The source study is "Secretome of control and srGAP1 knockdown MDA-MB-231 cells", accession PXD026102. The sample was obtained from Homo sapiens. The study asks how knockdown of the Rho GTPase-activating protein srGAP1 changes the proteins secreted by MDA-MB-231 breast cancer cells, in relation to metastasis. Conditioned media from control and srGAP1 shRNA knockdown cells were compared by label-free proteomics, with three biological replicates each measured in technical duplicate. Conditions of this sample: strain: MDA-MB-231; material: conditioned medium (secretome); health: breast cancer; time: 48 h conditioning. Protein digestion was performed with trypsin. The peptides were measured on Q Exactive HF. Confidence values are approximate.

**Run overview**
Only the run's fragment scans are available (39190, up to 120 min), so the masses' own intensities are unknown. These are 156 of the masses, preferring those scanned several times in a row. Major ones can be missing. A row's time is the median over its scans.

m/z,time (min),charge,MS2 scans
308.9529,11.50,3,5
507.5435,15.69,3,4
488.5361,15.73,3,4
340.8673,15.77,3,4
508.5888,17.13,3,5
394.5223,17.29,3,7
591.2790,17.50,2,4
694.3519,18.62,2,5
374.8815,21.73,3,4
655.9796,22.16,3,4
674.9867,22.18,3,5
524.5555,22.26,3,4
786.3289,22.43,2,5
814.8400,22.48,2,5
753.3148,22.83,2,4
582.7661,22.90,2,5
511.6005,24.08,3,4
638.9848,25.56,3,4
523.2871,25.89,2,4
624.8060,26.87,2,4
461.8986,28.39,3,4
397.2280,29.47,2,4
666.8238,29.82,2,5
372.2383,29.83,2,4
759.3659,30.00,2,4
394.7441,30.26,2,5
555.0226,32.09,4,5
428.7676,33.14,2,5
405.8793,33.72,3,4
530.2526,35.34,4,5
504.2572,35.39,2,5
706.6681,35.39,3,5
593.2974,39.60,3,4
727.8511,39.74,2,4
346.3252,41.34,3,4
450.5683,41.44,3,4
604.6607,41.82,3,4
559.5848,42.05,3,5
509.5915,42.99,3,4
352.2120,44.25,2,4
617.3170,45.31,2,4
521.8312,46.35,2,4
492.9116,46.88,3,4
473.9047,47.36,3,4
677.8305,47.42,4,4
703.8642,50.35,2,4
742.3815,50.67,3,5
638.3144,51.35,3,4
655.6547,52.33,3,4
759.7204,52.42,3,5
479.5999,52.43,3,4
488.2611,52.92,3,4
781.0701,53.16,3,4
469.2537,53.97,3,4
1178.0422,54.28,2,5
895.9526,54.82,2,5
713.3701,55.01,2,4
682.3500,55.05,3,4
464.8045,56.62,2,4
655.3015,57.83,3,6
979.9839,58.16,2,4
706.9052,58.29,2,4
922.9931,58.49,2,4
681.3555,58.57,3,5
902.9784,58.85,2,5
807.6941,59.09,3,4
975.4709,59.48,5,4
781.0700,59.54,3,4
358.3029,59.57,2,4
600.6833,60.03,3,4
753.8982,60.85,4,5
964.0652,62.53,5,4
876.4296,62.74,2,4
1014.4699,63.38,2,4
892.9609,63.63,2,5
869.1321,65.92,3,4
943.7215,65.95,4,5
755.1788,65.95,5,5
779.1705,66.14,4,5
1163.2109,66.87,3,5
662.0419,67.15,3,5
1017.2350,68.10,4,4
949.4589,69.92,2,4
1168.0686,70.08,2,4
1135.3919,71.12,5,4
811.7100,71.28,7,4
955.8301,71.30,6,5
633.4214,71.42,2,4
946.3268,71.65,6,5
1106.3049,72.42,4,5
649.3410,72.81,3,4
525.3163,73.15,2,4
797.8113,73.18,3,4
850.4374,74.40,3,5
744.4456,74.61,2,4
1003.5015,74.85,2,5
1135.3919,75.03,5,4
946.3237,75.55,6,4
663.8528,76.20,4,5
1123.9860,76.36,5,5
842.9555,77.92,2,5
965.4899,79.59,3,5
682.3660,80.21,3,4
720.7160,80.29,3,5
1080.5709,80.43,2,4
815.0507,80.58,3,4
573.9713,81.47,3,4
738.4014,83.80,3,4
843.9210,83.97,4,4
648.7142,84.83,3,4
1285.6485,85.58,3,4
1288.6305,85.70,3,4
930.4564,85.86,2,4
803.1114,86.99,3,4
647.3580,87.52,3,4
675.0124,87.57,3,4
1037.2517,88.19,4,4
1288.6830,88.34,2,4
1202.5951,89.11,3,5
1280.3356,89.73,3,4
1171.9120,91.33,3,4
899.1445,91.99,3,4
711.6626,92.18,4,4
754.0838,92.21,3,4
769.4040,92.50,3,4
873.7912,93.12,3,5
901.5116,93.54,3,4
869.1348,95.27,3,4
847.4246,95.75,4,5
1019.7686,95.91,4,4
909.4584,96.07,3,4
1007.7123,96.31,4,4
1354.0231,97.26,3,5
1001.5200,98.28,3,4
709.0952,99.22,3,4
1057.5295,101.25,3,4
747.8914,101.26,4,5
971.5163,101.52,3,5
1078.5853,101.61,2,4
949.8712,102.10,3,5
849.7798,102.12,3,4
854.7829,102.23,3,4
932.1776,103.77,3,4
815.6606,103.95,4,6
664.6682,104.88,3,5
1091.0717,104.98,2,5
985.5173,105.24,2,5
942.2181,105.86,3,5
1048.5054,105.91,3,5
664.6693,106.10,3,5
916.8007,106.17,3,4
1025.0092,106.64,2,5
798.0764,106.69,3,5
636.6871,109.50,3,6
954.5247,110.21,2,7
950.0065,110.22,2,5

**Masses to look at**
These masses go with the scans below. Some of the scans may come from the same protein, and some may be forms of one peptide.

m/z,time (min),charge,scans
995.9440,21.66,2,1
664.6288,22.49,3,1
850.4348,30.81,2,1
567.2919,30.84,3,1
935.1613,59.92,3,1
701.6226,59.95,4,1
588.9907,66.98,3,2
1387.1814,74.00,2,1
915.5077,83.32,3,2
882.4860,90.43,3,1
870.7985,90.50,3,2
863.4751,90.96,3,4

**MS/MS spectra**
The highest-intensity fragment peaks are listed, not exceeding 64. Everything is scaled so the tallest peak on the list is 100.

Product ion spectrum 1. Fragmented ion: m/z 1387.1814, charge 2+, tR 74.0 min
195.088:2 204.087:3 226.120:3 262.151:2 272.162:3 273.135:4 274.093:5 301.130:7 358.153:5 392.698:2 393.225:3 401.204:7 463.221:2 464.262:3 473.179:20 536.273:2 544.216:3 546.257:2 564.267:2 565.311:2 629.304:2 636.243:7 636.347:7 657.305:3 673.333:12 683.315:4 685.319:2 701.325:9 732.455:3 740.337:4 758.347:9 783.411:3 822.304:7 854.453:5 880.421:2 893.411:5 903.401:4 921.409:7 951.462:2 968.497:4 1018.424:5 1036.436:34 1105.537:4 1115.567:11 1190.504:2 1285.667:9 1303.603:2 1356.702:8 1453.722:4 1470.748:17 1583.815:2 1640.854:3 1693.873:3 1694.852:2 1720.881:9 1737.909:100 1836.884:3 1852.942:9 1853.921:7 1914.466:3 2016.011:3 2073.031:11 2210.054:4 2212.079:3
Match: TLGEYHGYDPGINAGIFNAFATAAFR
Posterior probability: 99%
Fragment annotation: 195.088 internal HG; 272.162 b3; 273.135 internal YH-CO; 301.130 internal YH; 358.153 internal YHG; 393.225 y3; 401.204 b4; 463.221 internal LGEY; 464.262 y4; 473.179 internal HGYD; 536.273 a5; 546.257 b5-H2O; 564.267 b5; 565.311 y5; 636.347 y6; 673.333 a6; 683.315 b6-H2O; 701.325 b6; 740.337 b7-H2O; 758.347 b7; 783.411 y7; 854.453 y8; 893.411 a8; 903.401 b8-H2O; 921.409 b8; 951.462 y9-NH3; 968.497 y9; 1018.424 b9-H2O; 1036.436 b9; 1105.537 y21^2+; 1115.567 y10; 1190.504 b11; 1285.667 y12; 1303.603 b12; 1356.702 y13; 1453.722 y14-NH3; 1470.748 y14; 1583.815 y15; 1640.854 y16; 1720.881 y17-NH3; 1737.909 y17; 1852.942 y18; 2016.011 y19; 2073.031 y20; 2210.054 y21

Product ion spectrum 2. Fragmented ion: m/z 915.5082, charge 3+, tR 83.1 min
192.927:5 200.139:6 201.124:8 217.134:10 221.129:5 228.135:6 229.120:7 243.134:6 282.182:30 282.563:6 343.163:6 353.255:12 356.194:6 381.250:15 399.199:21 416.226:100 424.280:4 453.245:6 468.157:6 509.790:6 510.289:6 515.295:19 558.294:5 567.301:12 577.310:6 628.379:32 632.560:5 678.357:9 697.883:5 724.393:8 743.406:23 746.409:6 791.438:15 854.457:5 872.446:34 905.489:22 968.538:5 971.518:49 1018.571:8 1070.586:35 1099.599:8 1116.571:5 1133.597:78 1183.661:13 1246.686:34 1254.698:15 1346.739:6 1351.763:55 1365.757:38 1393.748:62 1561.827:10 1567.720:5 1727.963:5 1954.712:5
Match: RLYGSTLNIDLFPALVVEDLVPGSR
Posterior probability: 99%
Fragment annotation: 200.139 internal LN-CO; 201.124 internal ID-CO; 217.134 b3^2+; 228.135 internal LN; 229.120 internal ID; 282.182 internal PAL; 343.163 internal NID; 381.250 internal PALV; 399.199 y4-NH3; 416.226 y4; 453.245 b8^2+; 509.790 b9^2+; 510.289 b9^2+ isotope; 515.295 y5; 558.294 b10-H2O^2+; 567.301 b10^2+; 577.310 b5; 628.379 y6; 678.357 b6; 743.406 y7; 791.438 b7; 872.446 y8; 905.489 b8; 968.538 y18-H2O^2+; 971.518 y9; 1018.571 b9; 1070.586 y10; 1116.571 b10-NH3; 1133.597 b10; 1183.661 y11; 1246.686 b11; 1254.698 y12; 1351.763 y13; 1365.757 a12; 1393.748 b12; 1561.827 b14

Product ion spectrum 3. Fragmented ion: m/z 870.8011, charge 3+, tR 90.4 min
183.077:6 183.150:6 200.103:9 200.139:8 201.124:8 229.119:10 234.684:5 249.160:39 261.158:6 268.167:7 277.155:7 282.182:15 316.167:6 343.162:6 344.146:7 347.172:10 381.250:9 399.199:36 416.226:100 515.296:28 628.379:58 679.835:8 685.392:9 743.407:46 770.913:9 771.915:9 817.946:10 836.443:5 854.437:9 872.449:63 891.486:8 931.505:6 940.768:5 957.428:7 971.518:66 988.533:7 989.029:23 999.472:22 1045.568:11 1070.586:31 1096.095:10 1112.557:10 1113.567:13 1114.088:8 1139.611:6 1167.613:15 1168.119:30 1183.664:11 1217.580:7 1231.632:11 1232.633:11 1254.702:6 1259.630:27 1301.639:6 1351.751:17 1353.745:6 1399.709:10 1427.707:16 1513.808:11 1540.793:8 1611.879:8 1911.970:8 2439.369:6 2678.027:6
Relative to scan 2, this peptide measures about 134.12 Da lighter. The peaks in common include scan 2's y6, y7, y8, y9, y10, y11, y12 and y13. Shifted by that mass: that scan's b10 to 999.472 (b9 here), b11 to 1112.557 (b10 here), b12 to 1259.630 (b11 here), b14 to 1427.707 (b13 here).
Match: LYGSTLNIDLFPALVVEDLVPGSR, carrying a sodium ion in place of a proton (+21.982 Da) at an undetermined site
Posterior probability: 90%
Fragment annotation: 200.103 y4-NH3^2+; 201.124 internal VE-CO; 229.119 internal VE; 249.160 a2; 261.158 internal LF; 277.155 b2; 282.182 internal PAL; 316.167 b3-H2O; 344.146 internal VED; 381.250 internal PALV; 399.199 y4-NH3; 416.226 y4; 515.296 y5; 628.379 y6; 743.407 y7; 854.437 y8-H2O; 872.449 y8; 931.505 y17^2+; 971.518 y9; 988.533 y18^2+; 999.472 b9; 1070.586 y10; 1112.557 b10; 1113.567 b10 isotope; 1167.613 y22^2+; 1168.119 y22^2+ isotope; 1183.664 y11; 1231.632 a11; 1232.633 a11 isotope; 1254.702 y12; 1259.630 b11; 1351.751 y13; 1427.707 b13; 1540.793 b14; 1611.879 y15

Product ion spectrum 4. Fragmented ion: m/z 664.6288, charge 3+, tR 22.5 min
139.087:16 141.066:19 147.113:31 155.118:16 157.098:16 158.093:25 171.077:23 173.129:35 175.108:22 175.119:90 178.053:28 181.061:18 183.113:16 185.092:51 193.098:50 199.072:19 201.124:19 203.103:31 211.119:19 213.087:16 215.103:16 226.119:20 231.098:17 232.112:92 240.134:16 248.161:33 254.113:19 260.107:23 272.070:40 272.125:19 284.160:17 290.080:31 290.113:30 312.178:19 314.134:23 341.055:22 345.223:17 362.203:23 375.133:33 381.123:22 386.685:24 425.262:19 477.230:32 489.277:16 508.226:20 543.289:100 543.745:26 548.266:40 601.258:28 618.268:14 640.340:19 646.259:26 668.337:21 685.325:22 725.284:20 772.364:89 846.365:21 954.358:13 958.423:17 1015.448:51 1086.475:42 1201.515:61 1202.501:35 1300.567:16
Match: LSTTEC[Carbamidomethyl]VDAGGESHAN[Deamidated]NTK
Posterior probability: 90%
Lower-ranked matches: LSTTEC[Carbamidomethyl]VDAGGESHANN[Deamidated]TK (prob. 5%)
Fragment annotation, taking the likeliest candidate: 147.113 y1; 173.129 a2; 183.113 b2-H2O; 201.124 b2; 248.161 y2; 284.160 b3-H2O; 362.203 y3; 375.133 internal C[Carbamidomethyl]VD; 386.685 y7^2+; 477.230 y4; 508.226 y10^2+; 543.745 y11^2+; 548.266 y5; 601.258 y12^2+; 685.325 y6; 772.364 y7; 958.423 y9; 1015.448 y10; 1086.475 y11; 1201.515 y12; 1202.501 b12-H2O; 1300.567 y13

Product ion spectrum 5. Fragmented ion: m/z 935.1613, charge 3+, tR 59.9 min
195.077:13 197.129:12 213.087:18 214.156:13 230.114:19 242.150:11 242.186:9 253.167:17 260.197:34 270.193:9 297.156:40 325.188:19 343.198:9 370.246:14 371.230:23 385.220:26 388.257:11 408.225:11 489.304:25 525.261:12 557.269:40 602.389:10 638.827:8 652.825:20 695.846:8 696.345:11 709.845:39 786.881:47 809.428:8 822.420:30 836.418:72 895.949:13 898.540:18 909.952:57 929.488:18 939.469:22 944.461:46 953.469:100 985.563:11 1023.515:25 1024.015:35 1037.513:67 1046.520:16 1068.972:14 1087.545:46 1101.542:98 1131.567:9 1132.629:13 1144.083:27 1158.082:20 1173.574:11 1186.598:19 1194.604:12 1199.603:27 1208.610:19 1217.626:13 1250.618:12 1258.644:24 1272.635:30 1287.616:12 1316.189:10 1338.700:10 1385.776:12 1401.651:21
Match: LRDGDRLWYENPGVFSPAQLTQIK
Posterior probability: 99%
Fragment annotation: 214.156 internal QL-CO; 230.114 internal TQ; 242.150 internal QL; 242.186 y2-H2O; 253.167 b2-NH3; 260.197 y2; 270.193 b2; 297.156 internal PAQ; 325.188 internal QLT-H2O; 343.198 internal QLT; 370.246 y3-H2O; 371.230 y3-NH3; 385.220 b3; 388.257 y3; 489.304 y4; 557.269 b5; 602.389 y5; 652.825 b10^2+; 696.345 b6-NH3; 709.845 b11^2+; 786.881 b13^2+; 809.428 b7-NH3; 836.418 b14^2+; 898.540 y8; 909.952 b15^2+; 929.488 precursor-NH3^3+; 944.461 b16-H2O^2+; 953.469 b16^2+; 985.563 y9; 1037.513 b18^2+; 1101.542 b19^2+; 1132.629 y10; 1158.082 b20^2+; 1199.603 b21-H2O^2+; 1208.610 b21^2+; 1258.644 y22-H2O^2+; 1272.635 b22^2+; 1287.616 b10-NH3; 1385.776 y13; 1401.651 b11-NH3

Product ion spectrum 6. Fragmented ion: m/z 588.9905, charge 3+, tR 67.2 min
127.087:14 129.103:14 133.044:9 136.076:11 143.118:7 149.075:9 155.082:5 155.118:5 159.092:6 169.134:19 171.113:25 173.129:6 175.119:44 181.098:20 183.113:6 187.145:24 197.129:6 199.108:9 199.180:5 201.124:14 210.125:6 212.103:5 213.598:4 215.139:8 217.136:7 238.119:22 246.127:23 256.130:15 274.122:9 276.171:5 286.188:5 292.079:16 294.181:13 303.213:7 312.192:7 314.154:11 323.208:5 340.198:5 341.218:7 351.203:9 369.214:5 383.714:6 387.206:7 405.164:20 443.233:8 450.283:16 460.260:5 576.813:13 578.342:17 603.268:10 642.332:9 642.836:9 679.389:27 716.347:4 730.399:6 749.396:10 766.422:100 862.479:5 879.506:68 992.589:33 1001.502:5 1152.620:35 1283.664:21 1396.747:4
Match: LGPTLMC[Carbamidomethyl]LLSTQFKR
Posterior probability: 99%
Fragment annotation: 127.087 internal GP-CO; 133.044 C(cam) immonium; 143.118 a2; 155.082 internal GP; 171.113 b2; 173.129 internal LS-CO; 175.119 y1; 181.098 internal PT-H2O; 183.113 internal LS-H2O; 187.145 internal TL-CO; 197.129 internal TL-H2O; 199.108 internal PT; 201.124 internal LS; 215.139 internal TL; 238.119 internal GPT-H2O; 246.127 internal C[Carbamidomethyl]L-CO; 256.130 internal GPT; 274.122 internal C[Carbamidomethyl]L; 276.171 internal FK; 286.188 y2-NH3; 292.079 internal MC[Carbamidomethyl]; 294.181 internal PTL-H2O; 303.213 y2; 312.192 internal PTL; 340.198 y5^2+; 341.218 a4; 351.203 b4-H2O; 369.214 b4; 383.714 y6^2+; 387.206 internal C[Carbamidomethyl]LL; 405.164 internal LMC[Carbamidomethyl]; 443.233 internal PTLM; 450.283 y3; 576.813 y9^2+; 578.342 y4; 603.268 internal PTLMC[Carbamidomethyl]; 642.332 y10^2+; 642.836 y10^2+ isotope; 679.389 y5; 716.347 internal PTLMC[Carbamidomethyl]L; 749.396 y12^2+; 766.422 y6; 862.479 y7-NH3; 879.506 y7; 992.589 y8; 1152.620 y9; 1283.664 y10; 1396.747 y11

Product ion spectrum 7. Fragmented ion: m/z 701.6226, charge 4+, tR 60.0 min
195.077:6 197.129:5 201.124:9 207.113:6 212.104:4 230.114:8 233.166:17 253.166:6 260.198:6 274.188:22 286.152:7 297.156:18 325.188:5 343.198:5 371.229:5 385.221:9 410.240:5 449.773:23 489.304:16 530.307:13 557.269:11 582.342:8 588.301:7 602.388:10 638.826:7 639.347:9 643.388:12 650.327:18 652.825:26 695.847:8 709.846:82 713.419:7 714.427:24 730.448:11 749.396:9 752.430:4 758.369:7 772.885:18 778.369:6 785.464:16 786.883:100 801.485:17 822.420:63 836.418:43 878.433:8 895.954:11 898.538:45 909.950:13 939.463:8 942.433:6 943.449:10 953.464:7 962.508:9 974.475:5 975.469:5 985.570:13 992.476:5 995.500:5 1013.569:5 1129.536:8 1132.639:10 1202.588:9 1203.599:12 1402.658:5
The same neutral mass as scan 5, in a different charge state and at about the same time. Shared peaks include that scan's b15^2+, b16^2+, y2, y4, y5, y8, y9 and y10.
Match: LRDGDRLWYENPGVFSPAQLTQIK
Posterior probability: 99%
Fragment annotation: 212.104 internal NP; 230.114 internal TQ; 253.166 b2-NH3; 260.198 y2; 297.156 internal PAQ; 325.188 internal QLT-H2O; 343.198 internal QLT; 371.229 y3-NH3; 385.221 b3; 410.240 internal PAQL; 449.773 y8^2+; 489.304 y4; 557.269 b5; 588.301 b9^2+; 602.388 y5; 639.347 internal PAQLTQ; 652.825 b10^2+; 709.846 b11^2+; 713.419 y6-NH3; 730.448 y6; 758.369 b12^2+; 778.369 b13-NH3^2+; 786.883 b13^2+; 801.485 y7; 836.418 b14^2+; 898.538 y8; 909.950 b15^2+; 953.464 b16^2+; 985.570 y9; 995.500 b8-NH3; 1132.639 y10

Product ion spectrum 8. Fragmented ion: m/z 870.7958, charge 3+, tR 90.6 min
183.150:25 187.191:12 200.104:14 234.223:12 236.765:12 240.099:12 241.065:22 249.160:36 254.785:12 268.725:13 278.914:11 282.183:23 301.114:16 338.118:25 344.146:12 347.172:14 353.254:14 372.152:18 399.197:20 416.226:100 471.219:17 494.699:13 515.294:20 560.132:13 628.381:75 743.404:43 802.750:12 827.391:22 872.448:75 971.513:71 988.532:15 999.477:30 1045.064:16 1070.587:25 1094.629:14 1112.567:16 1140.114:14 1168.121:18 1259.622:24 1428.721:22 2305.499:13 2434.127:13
The same precursor as scan 3 and at about the same time. Shared peaks include that scan's y4, y5, y6, y7, y8, y9, y10 and y18^2+.
Match: LYGSTLNIDLFPALVVEDLVPGSR + a sodium ion in place of a proton (+21.982 Da) (site open)
Posterior probability: 90%
Fragment annotation: 200.104 y4-NH3^2+; 249.160 a2; 282.183 internal PAL; 344.146 internal VED; 399.197 y4-NH3; 416.226 y4; 515.294 y5; 628.381 y6; 743.404 y7; 872.448 y8; 971.513 y9; 988.532 y18^2+; 999.477 b9; 1045.064 y19^2+; 1070.587 y10; 1112.567 b10; 1259.622 b11

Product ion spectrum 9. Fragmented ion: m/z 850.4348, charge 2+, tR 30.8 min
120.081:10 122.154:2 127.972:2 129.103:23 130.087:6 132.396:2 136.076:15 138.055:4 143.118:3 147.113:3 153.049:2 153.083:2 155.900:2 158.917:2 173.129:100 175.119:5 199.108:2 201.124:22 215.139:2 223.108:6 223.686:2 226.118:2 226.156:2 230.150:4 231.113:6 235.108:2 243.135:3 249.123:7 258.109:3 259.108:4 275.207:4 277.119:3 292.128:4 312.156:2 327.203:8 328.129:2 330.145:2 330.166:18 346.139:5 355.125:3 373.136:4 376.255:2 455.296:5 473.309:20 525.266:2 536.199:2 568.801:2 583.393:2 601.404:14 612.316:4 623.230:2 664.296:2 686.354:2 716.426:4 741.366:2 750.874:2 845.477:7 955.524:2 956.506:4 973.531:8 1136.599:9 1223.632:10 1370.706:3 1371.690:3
Match: SLEFSYQEDKPTKK
Posterior probability: 99%
Fragment annotation: 120.081 F immonium; 129.103 y1-H2O; 130.087 y1-NH3; 136.076 Y immonium; 147.113 y1; 173.129 a2; 199.108 internal PT; 201.124 b2; 215.139 internal LE-CO; 226.156 internal KP; 230.150 internal TK; 235.108 internal FS; 243.135 internal LE; 249.123 internal EF-CO; 258.109 internal QE; 259.108 internal EF-H2O; 275.207 y2; 277.119 internal EF; 292.128 internal YQ; 312.156 b3-H2O; 327.203 internal KPT; 330.166 b3; 355.125 internal QED-H2O; 373.136 internal QED; 376.255 y3; 455.296 y4-H2O; 473.309 y4; 536.199 internal YQED; 568.801 y9^2+; 583.393 y5-H2O; 601.404 y5; 612.316 y10^2+; 716.426 y6; 741.366 y12-H2O^2+; 845.477 y7; 955.524 y8-H2O; 956.506 y8-NH3; 973.531 y8; 1136.599 y9; 1223.632 y10; 1370.706 y11

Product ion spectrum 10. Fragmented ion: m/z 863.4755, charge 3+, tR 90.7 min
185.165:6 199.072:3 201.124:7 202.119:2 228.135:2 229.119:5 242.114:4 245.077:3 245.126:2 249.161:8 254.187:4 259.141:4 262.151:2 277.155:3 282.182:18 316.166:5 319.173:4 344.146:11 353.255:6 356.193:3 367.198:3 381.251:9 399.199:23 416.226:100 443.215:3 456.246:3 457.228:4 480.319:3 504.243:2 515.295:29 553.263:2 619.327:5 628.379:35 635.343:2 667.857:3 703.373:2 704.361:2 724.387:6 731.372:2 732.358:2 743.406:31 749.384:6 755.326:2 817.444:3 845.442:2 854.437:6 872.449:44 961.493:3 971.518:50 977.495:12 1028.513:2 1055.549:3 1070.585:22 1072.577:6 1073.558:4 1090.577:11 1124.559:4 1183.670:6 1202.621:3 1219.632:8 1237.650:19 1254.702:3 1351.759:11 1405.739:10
Relative to scan 8, the neutral mass is about 21.96 Da lighter. Recurring here: scan 8's y4, y5, y6, y7, y8, y9 and y10. Shifted by that mass: scan 8's b9 to 977.495, b11 to 1237.650.
Match: LYGSTLNIDLFPALVVEDLVPGSR
Posterior probability: 99%
Fragment annotation: 201.124 internal ID-CO; 228.135 internal LN; 229.119 internal ID; 242.114 internal PGS; 245.077 internal ED; 245.126 y2-NH3; 249.161 a2; 262.151 y2; 277.155 b2; 282.182 internal PAL; 316.166 b3-H2O; 319.173 y3; 344.146 internal VED; 381.251 internal PALV; 399.199 y4-NH3; 416.226 y4; 443.215 internal VVED; 456.246 internal LNID; 457.228 internal VEDL; 480.319 internal PALVV; 504.243 b5-H2O; 515.295 y5; 628.379 y6; 635.343 b6; 731.372 b7-H2O; 732.358 b7-NH3; 743.406 y7; 749.384 b7; 845.442 b8-NH3; 854.437 y8-H2O; 872.449 y8; 971.518 y9; 977.495 b9; 1070.585 y10; 1072.577 b10-H2O; 1073.558 b10-NH3; 1090.577 b10; 1183.670 y11; 1219.632 b11-H2O; 1237.650 b11; 1254.702 y12; 1351.759 y13; 1405.739 b13

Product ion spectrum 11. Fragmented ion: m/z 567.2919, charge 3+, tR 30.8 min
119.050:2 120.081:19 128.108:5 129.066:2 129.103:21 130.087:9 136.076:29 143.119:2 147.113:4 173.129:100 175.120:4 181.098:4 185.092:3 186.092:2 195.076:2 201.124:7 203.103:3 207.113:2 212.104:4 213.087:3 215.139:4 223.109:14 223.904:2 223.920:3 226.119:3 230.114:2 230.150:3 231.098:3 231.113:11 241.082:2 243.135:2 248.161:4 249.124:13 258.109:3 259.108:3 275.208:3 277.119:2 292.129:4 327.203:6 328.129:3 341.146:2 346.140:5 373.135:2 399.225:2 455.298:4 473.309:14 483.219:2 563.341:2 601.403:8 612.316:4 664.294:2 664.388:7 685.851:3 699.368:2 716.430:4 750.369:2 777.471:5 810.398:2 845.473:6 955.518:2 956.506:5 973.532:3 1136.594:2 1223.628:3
Same neutral mass as scan 9, at another charge and at about the same time. Shared peaks include that scan's y4, y5, y6, y7, y8, y9, y10 and y10^2+.
Match: SLEFSYQEDKPTKK
Posterior probability: 99%
Fragment annotation: 120.081 F immonium; 129.103 y1-H2O; 130.087 y1-NH3; 136.076 Y immonium; 147.113 y1; 173.129 a2; 201.124 b2; 215.139 internal LE-CO; 230.114 internal QE-CO; 230.150 internal TK; 243.135 internal LE; 249.124 internal EF-CO; 258.109 internal QE; 259.108 internal EF-H2O; 275.208 y2; 277.119 internal EF; 292.129 internal YQ; 327.203 internal KPT; 373.135 internal QED; 455.298 y4-H2O; 473.309 y4; 601.403 y5; 612.316 y10^2+; 685.851 y11^2+; 716.430 y6; 750.369 y12^2+; 845.473 y7; 955.518 y8-H2O; 956.506 y8-NH3; 973.532 y8; 1136.594 y9; 1223.628 y10

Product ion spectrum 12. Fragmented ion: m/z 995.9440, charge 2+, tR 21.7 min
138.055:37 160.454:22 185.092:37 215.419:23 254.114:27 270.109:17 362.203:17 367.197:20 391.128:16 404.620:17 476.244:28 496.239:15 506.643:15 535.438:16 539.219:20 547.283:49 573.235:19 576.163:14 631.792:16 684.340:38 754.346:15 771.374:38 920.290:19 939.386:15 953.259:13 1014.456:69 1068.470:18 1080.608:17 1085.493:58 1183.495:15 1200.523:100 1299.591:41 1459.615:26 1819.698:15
Relative to scan 4, the neutral mass is about 0.99 Da lighter. The peaks in common include scan 4's y3. Shifted by that mass: scan 4's y4 to 476.244, y5 to 547.283, y6 to 684.340, y7 to 771.374, y10 to 1014.456.
Match: LSTTEC[Carbamidomethyl]VDAGGESHANNTK
Posterior probability: 99%
Fragment annotation: 362.203 y3; 391.128 internal TEC[Carbamidomethyl]; 476.244 y4; 547.283 y5; 684.340 y6; 754.346 y7-NH3; 771.374 y7; 1014.456 y10; 1068.470 y11-NH3; 1085.493 y11; 1183.495 y12-NH3; 1200.523 y12; 1299.591 y13; 1459.615 y14

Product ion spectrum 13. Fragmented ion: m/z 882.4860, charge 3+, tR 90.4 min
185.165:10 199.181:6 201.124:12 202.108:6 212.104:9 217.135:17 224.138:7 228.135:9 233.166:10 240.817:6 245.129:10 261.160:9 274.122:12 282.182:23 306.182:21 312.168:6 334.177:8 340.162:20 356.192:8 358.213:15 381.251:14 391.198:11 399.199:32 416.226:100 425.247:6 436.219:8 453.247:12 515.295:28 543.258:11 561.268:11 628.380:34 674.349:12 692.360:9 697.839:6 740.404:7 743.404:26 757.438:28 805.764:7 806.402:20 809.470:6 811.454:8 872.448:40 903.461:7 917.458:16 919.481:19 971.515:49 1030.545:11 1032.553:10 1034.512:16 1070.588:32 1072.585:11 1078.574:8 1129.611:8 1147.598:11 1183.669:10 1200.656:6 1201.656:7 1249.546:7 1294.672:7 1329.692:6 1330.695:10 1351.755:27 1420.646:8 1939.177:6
Against scan 10, the neutral mass is about 57.03 Da heavier. Shared peaks include scan 10's y5, y6, y7, y8, y9, y10, y11 and y13. Moved by the same mass: scan 10's b6 to 692.360, b7 to 806.402, b9 to 1034.512, b10 to 1147.598, b11 to 1294.672.
Match: [Carbamidomethyl]-LYGSTLNIDLFPALVVEDLVPGSR
Posterior probability: 70%
Fragment annotation: 217.135 internal FP-CO; 228.135 internal LN; 233.166 internal LF-CO; 245.129 internal FP; 261.160 internal LF; 282.182 internal PAL; 306.182 a2; 334.177 b2; 358.213 internal LFP; 381.251 internal PALV; 391.198 b3; 399.199 y4-NH3; 416.226 y4; 515.295 y5; 561.268 b5-H2O; 628.380 y6; 674.349 b6-H2O; 692.360 b6; 743.404 y7; 806.402 b7; 872.448 y8; 919.481 b8; 971.515 y9; 1034.512 b9; 1070.588 y10; 1147.598 b10; 1183.669 y11; 1294.672 b11; 1351.755 y13

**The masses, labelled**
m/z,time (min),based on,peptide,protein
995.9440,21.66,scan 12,LSTTEC[Carbamidomethyl]VDAGGESHANNTK,PXDN
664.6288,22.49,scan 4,LSTTEC[Carbamidomethyl]VDAGGESHAN[Deamidated]NTK (site uncertain),PXDN
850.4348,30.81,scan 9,SLEFSYQEDKPTKK,PXDN
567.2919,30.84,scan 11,SLEFSYQEDKPTKK,PXDN
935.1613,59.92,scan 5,LRDGDRLWYENPGVFSPAQLTQIK,PXDN
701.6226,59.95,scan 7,LRDGDRLWYENPGVFSPAQLTQIK,PXDN
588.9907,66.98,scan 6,LGPTLMC[Carbamidomethyl]LLSTQFKR,PXDN
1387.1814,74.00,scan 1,TLGEYHGYDPGINAGIFNAFATAAFR,PXDN
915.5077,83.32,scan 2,RLYGSTLNIDLFPALVVEDLVPGSR,PXDN
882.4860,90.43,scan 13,[Carbamidomethyl]-LYGSTLNIDLFPALVVEDLVPGSR (uncertain),"PXDN, if the peptide is right"
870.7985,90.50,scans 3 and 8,LYGSTLNIDLFPALVVEDLVPGSR with a sodium ion in place of a proton (+21.982 Da); the site is not settled,PXDN
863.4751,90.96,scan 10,LYGSTLNIDLFPALVVEDLVPGSR,PXDN

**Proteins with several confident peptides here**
- Scans 1, 2, 3, 4, 5, 6, 7, 8, 9, 10, 11 and 12: 7 peptides of Peroxidasin homolog (PXDN, Q92626). These scans cover residues 1046-1071, 1203-1266, 1337-1350 and 1410-1428 of its 1479 residues. Scan 13 may belong here too.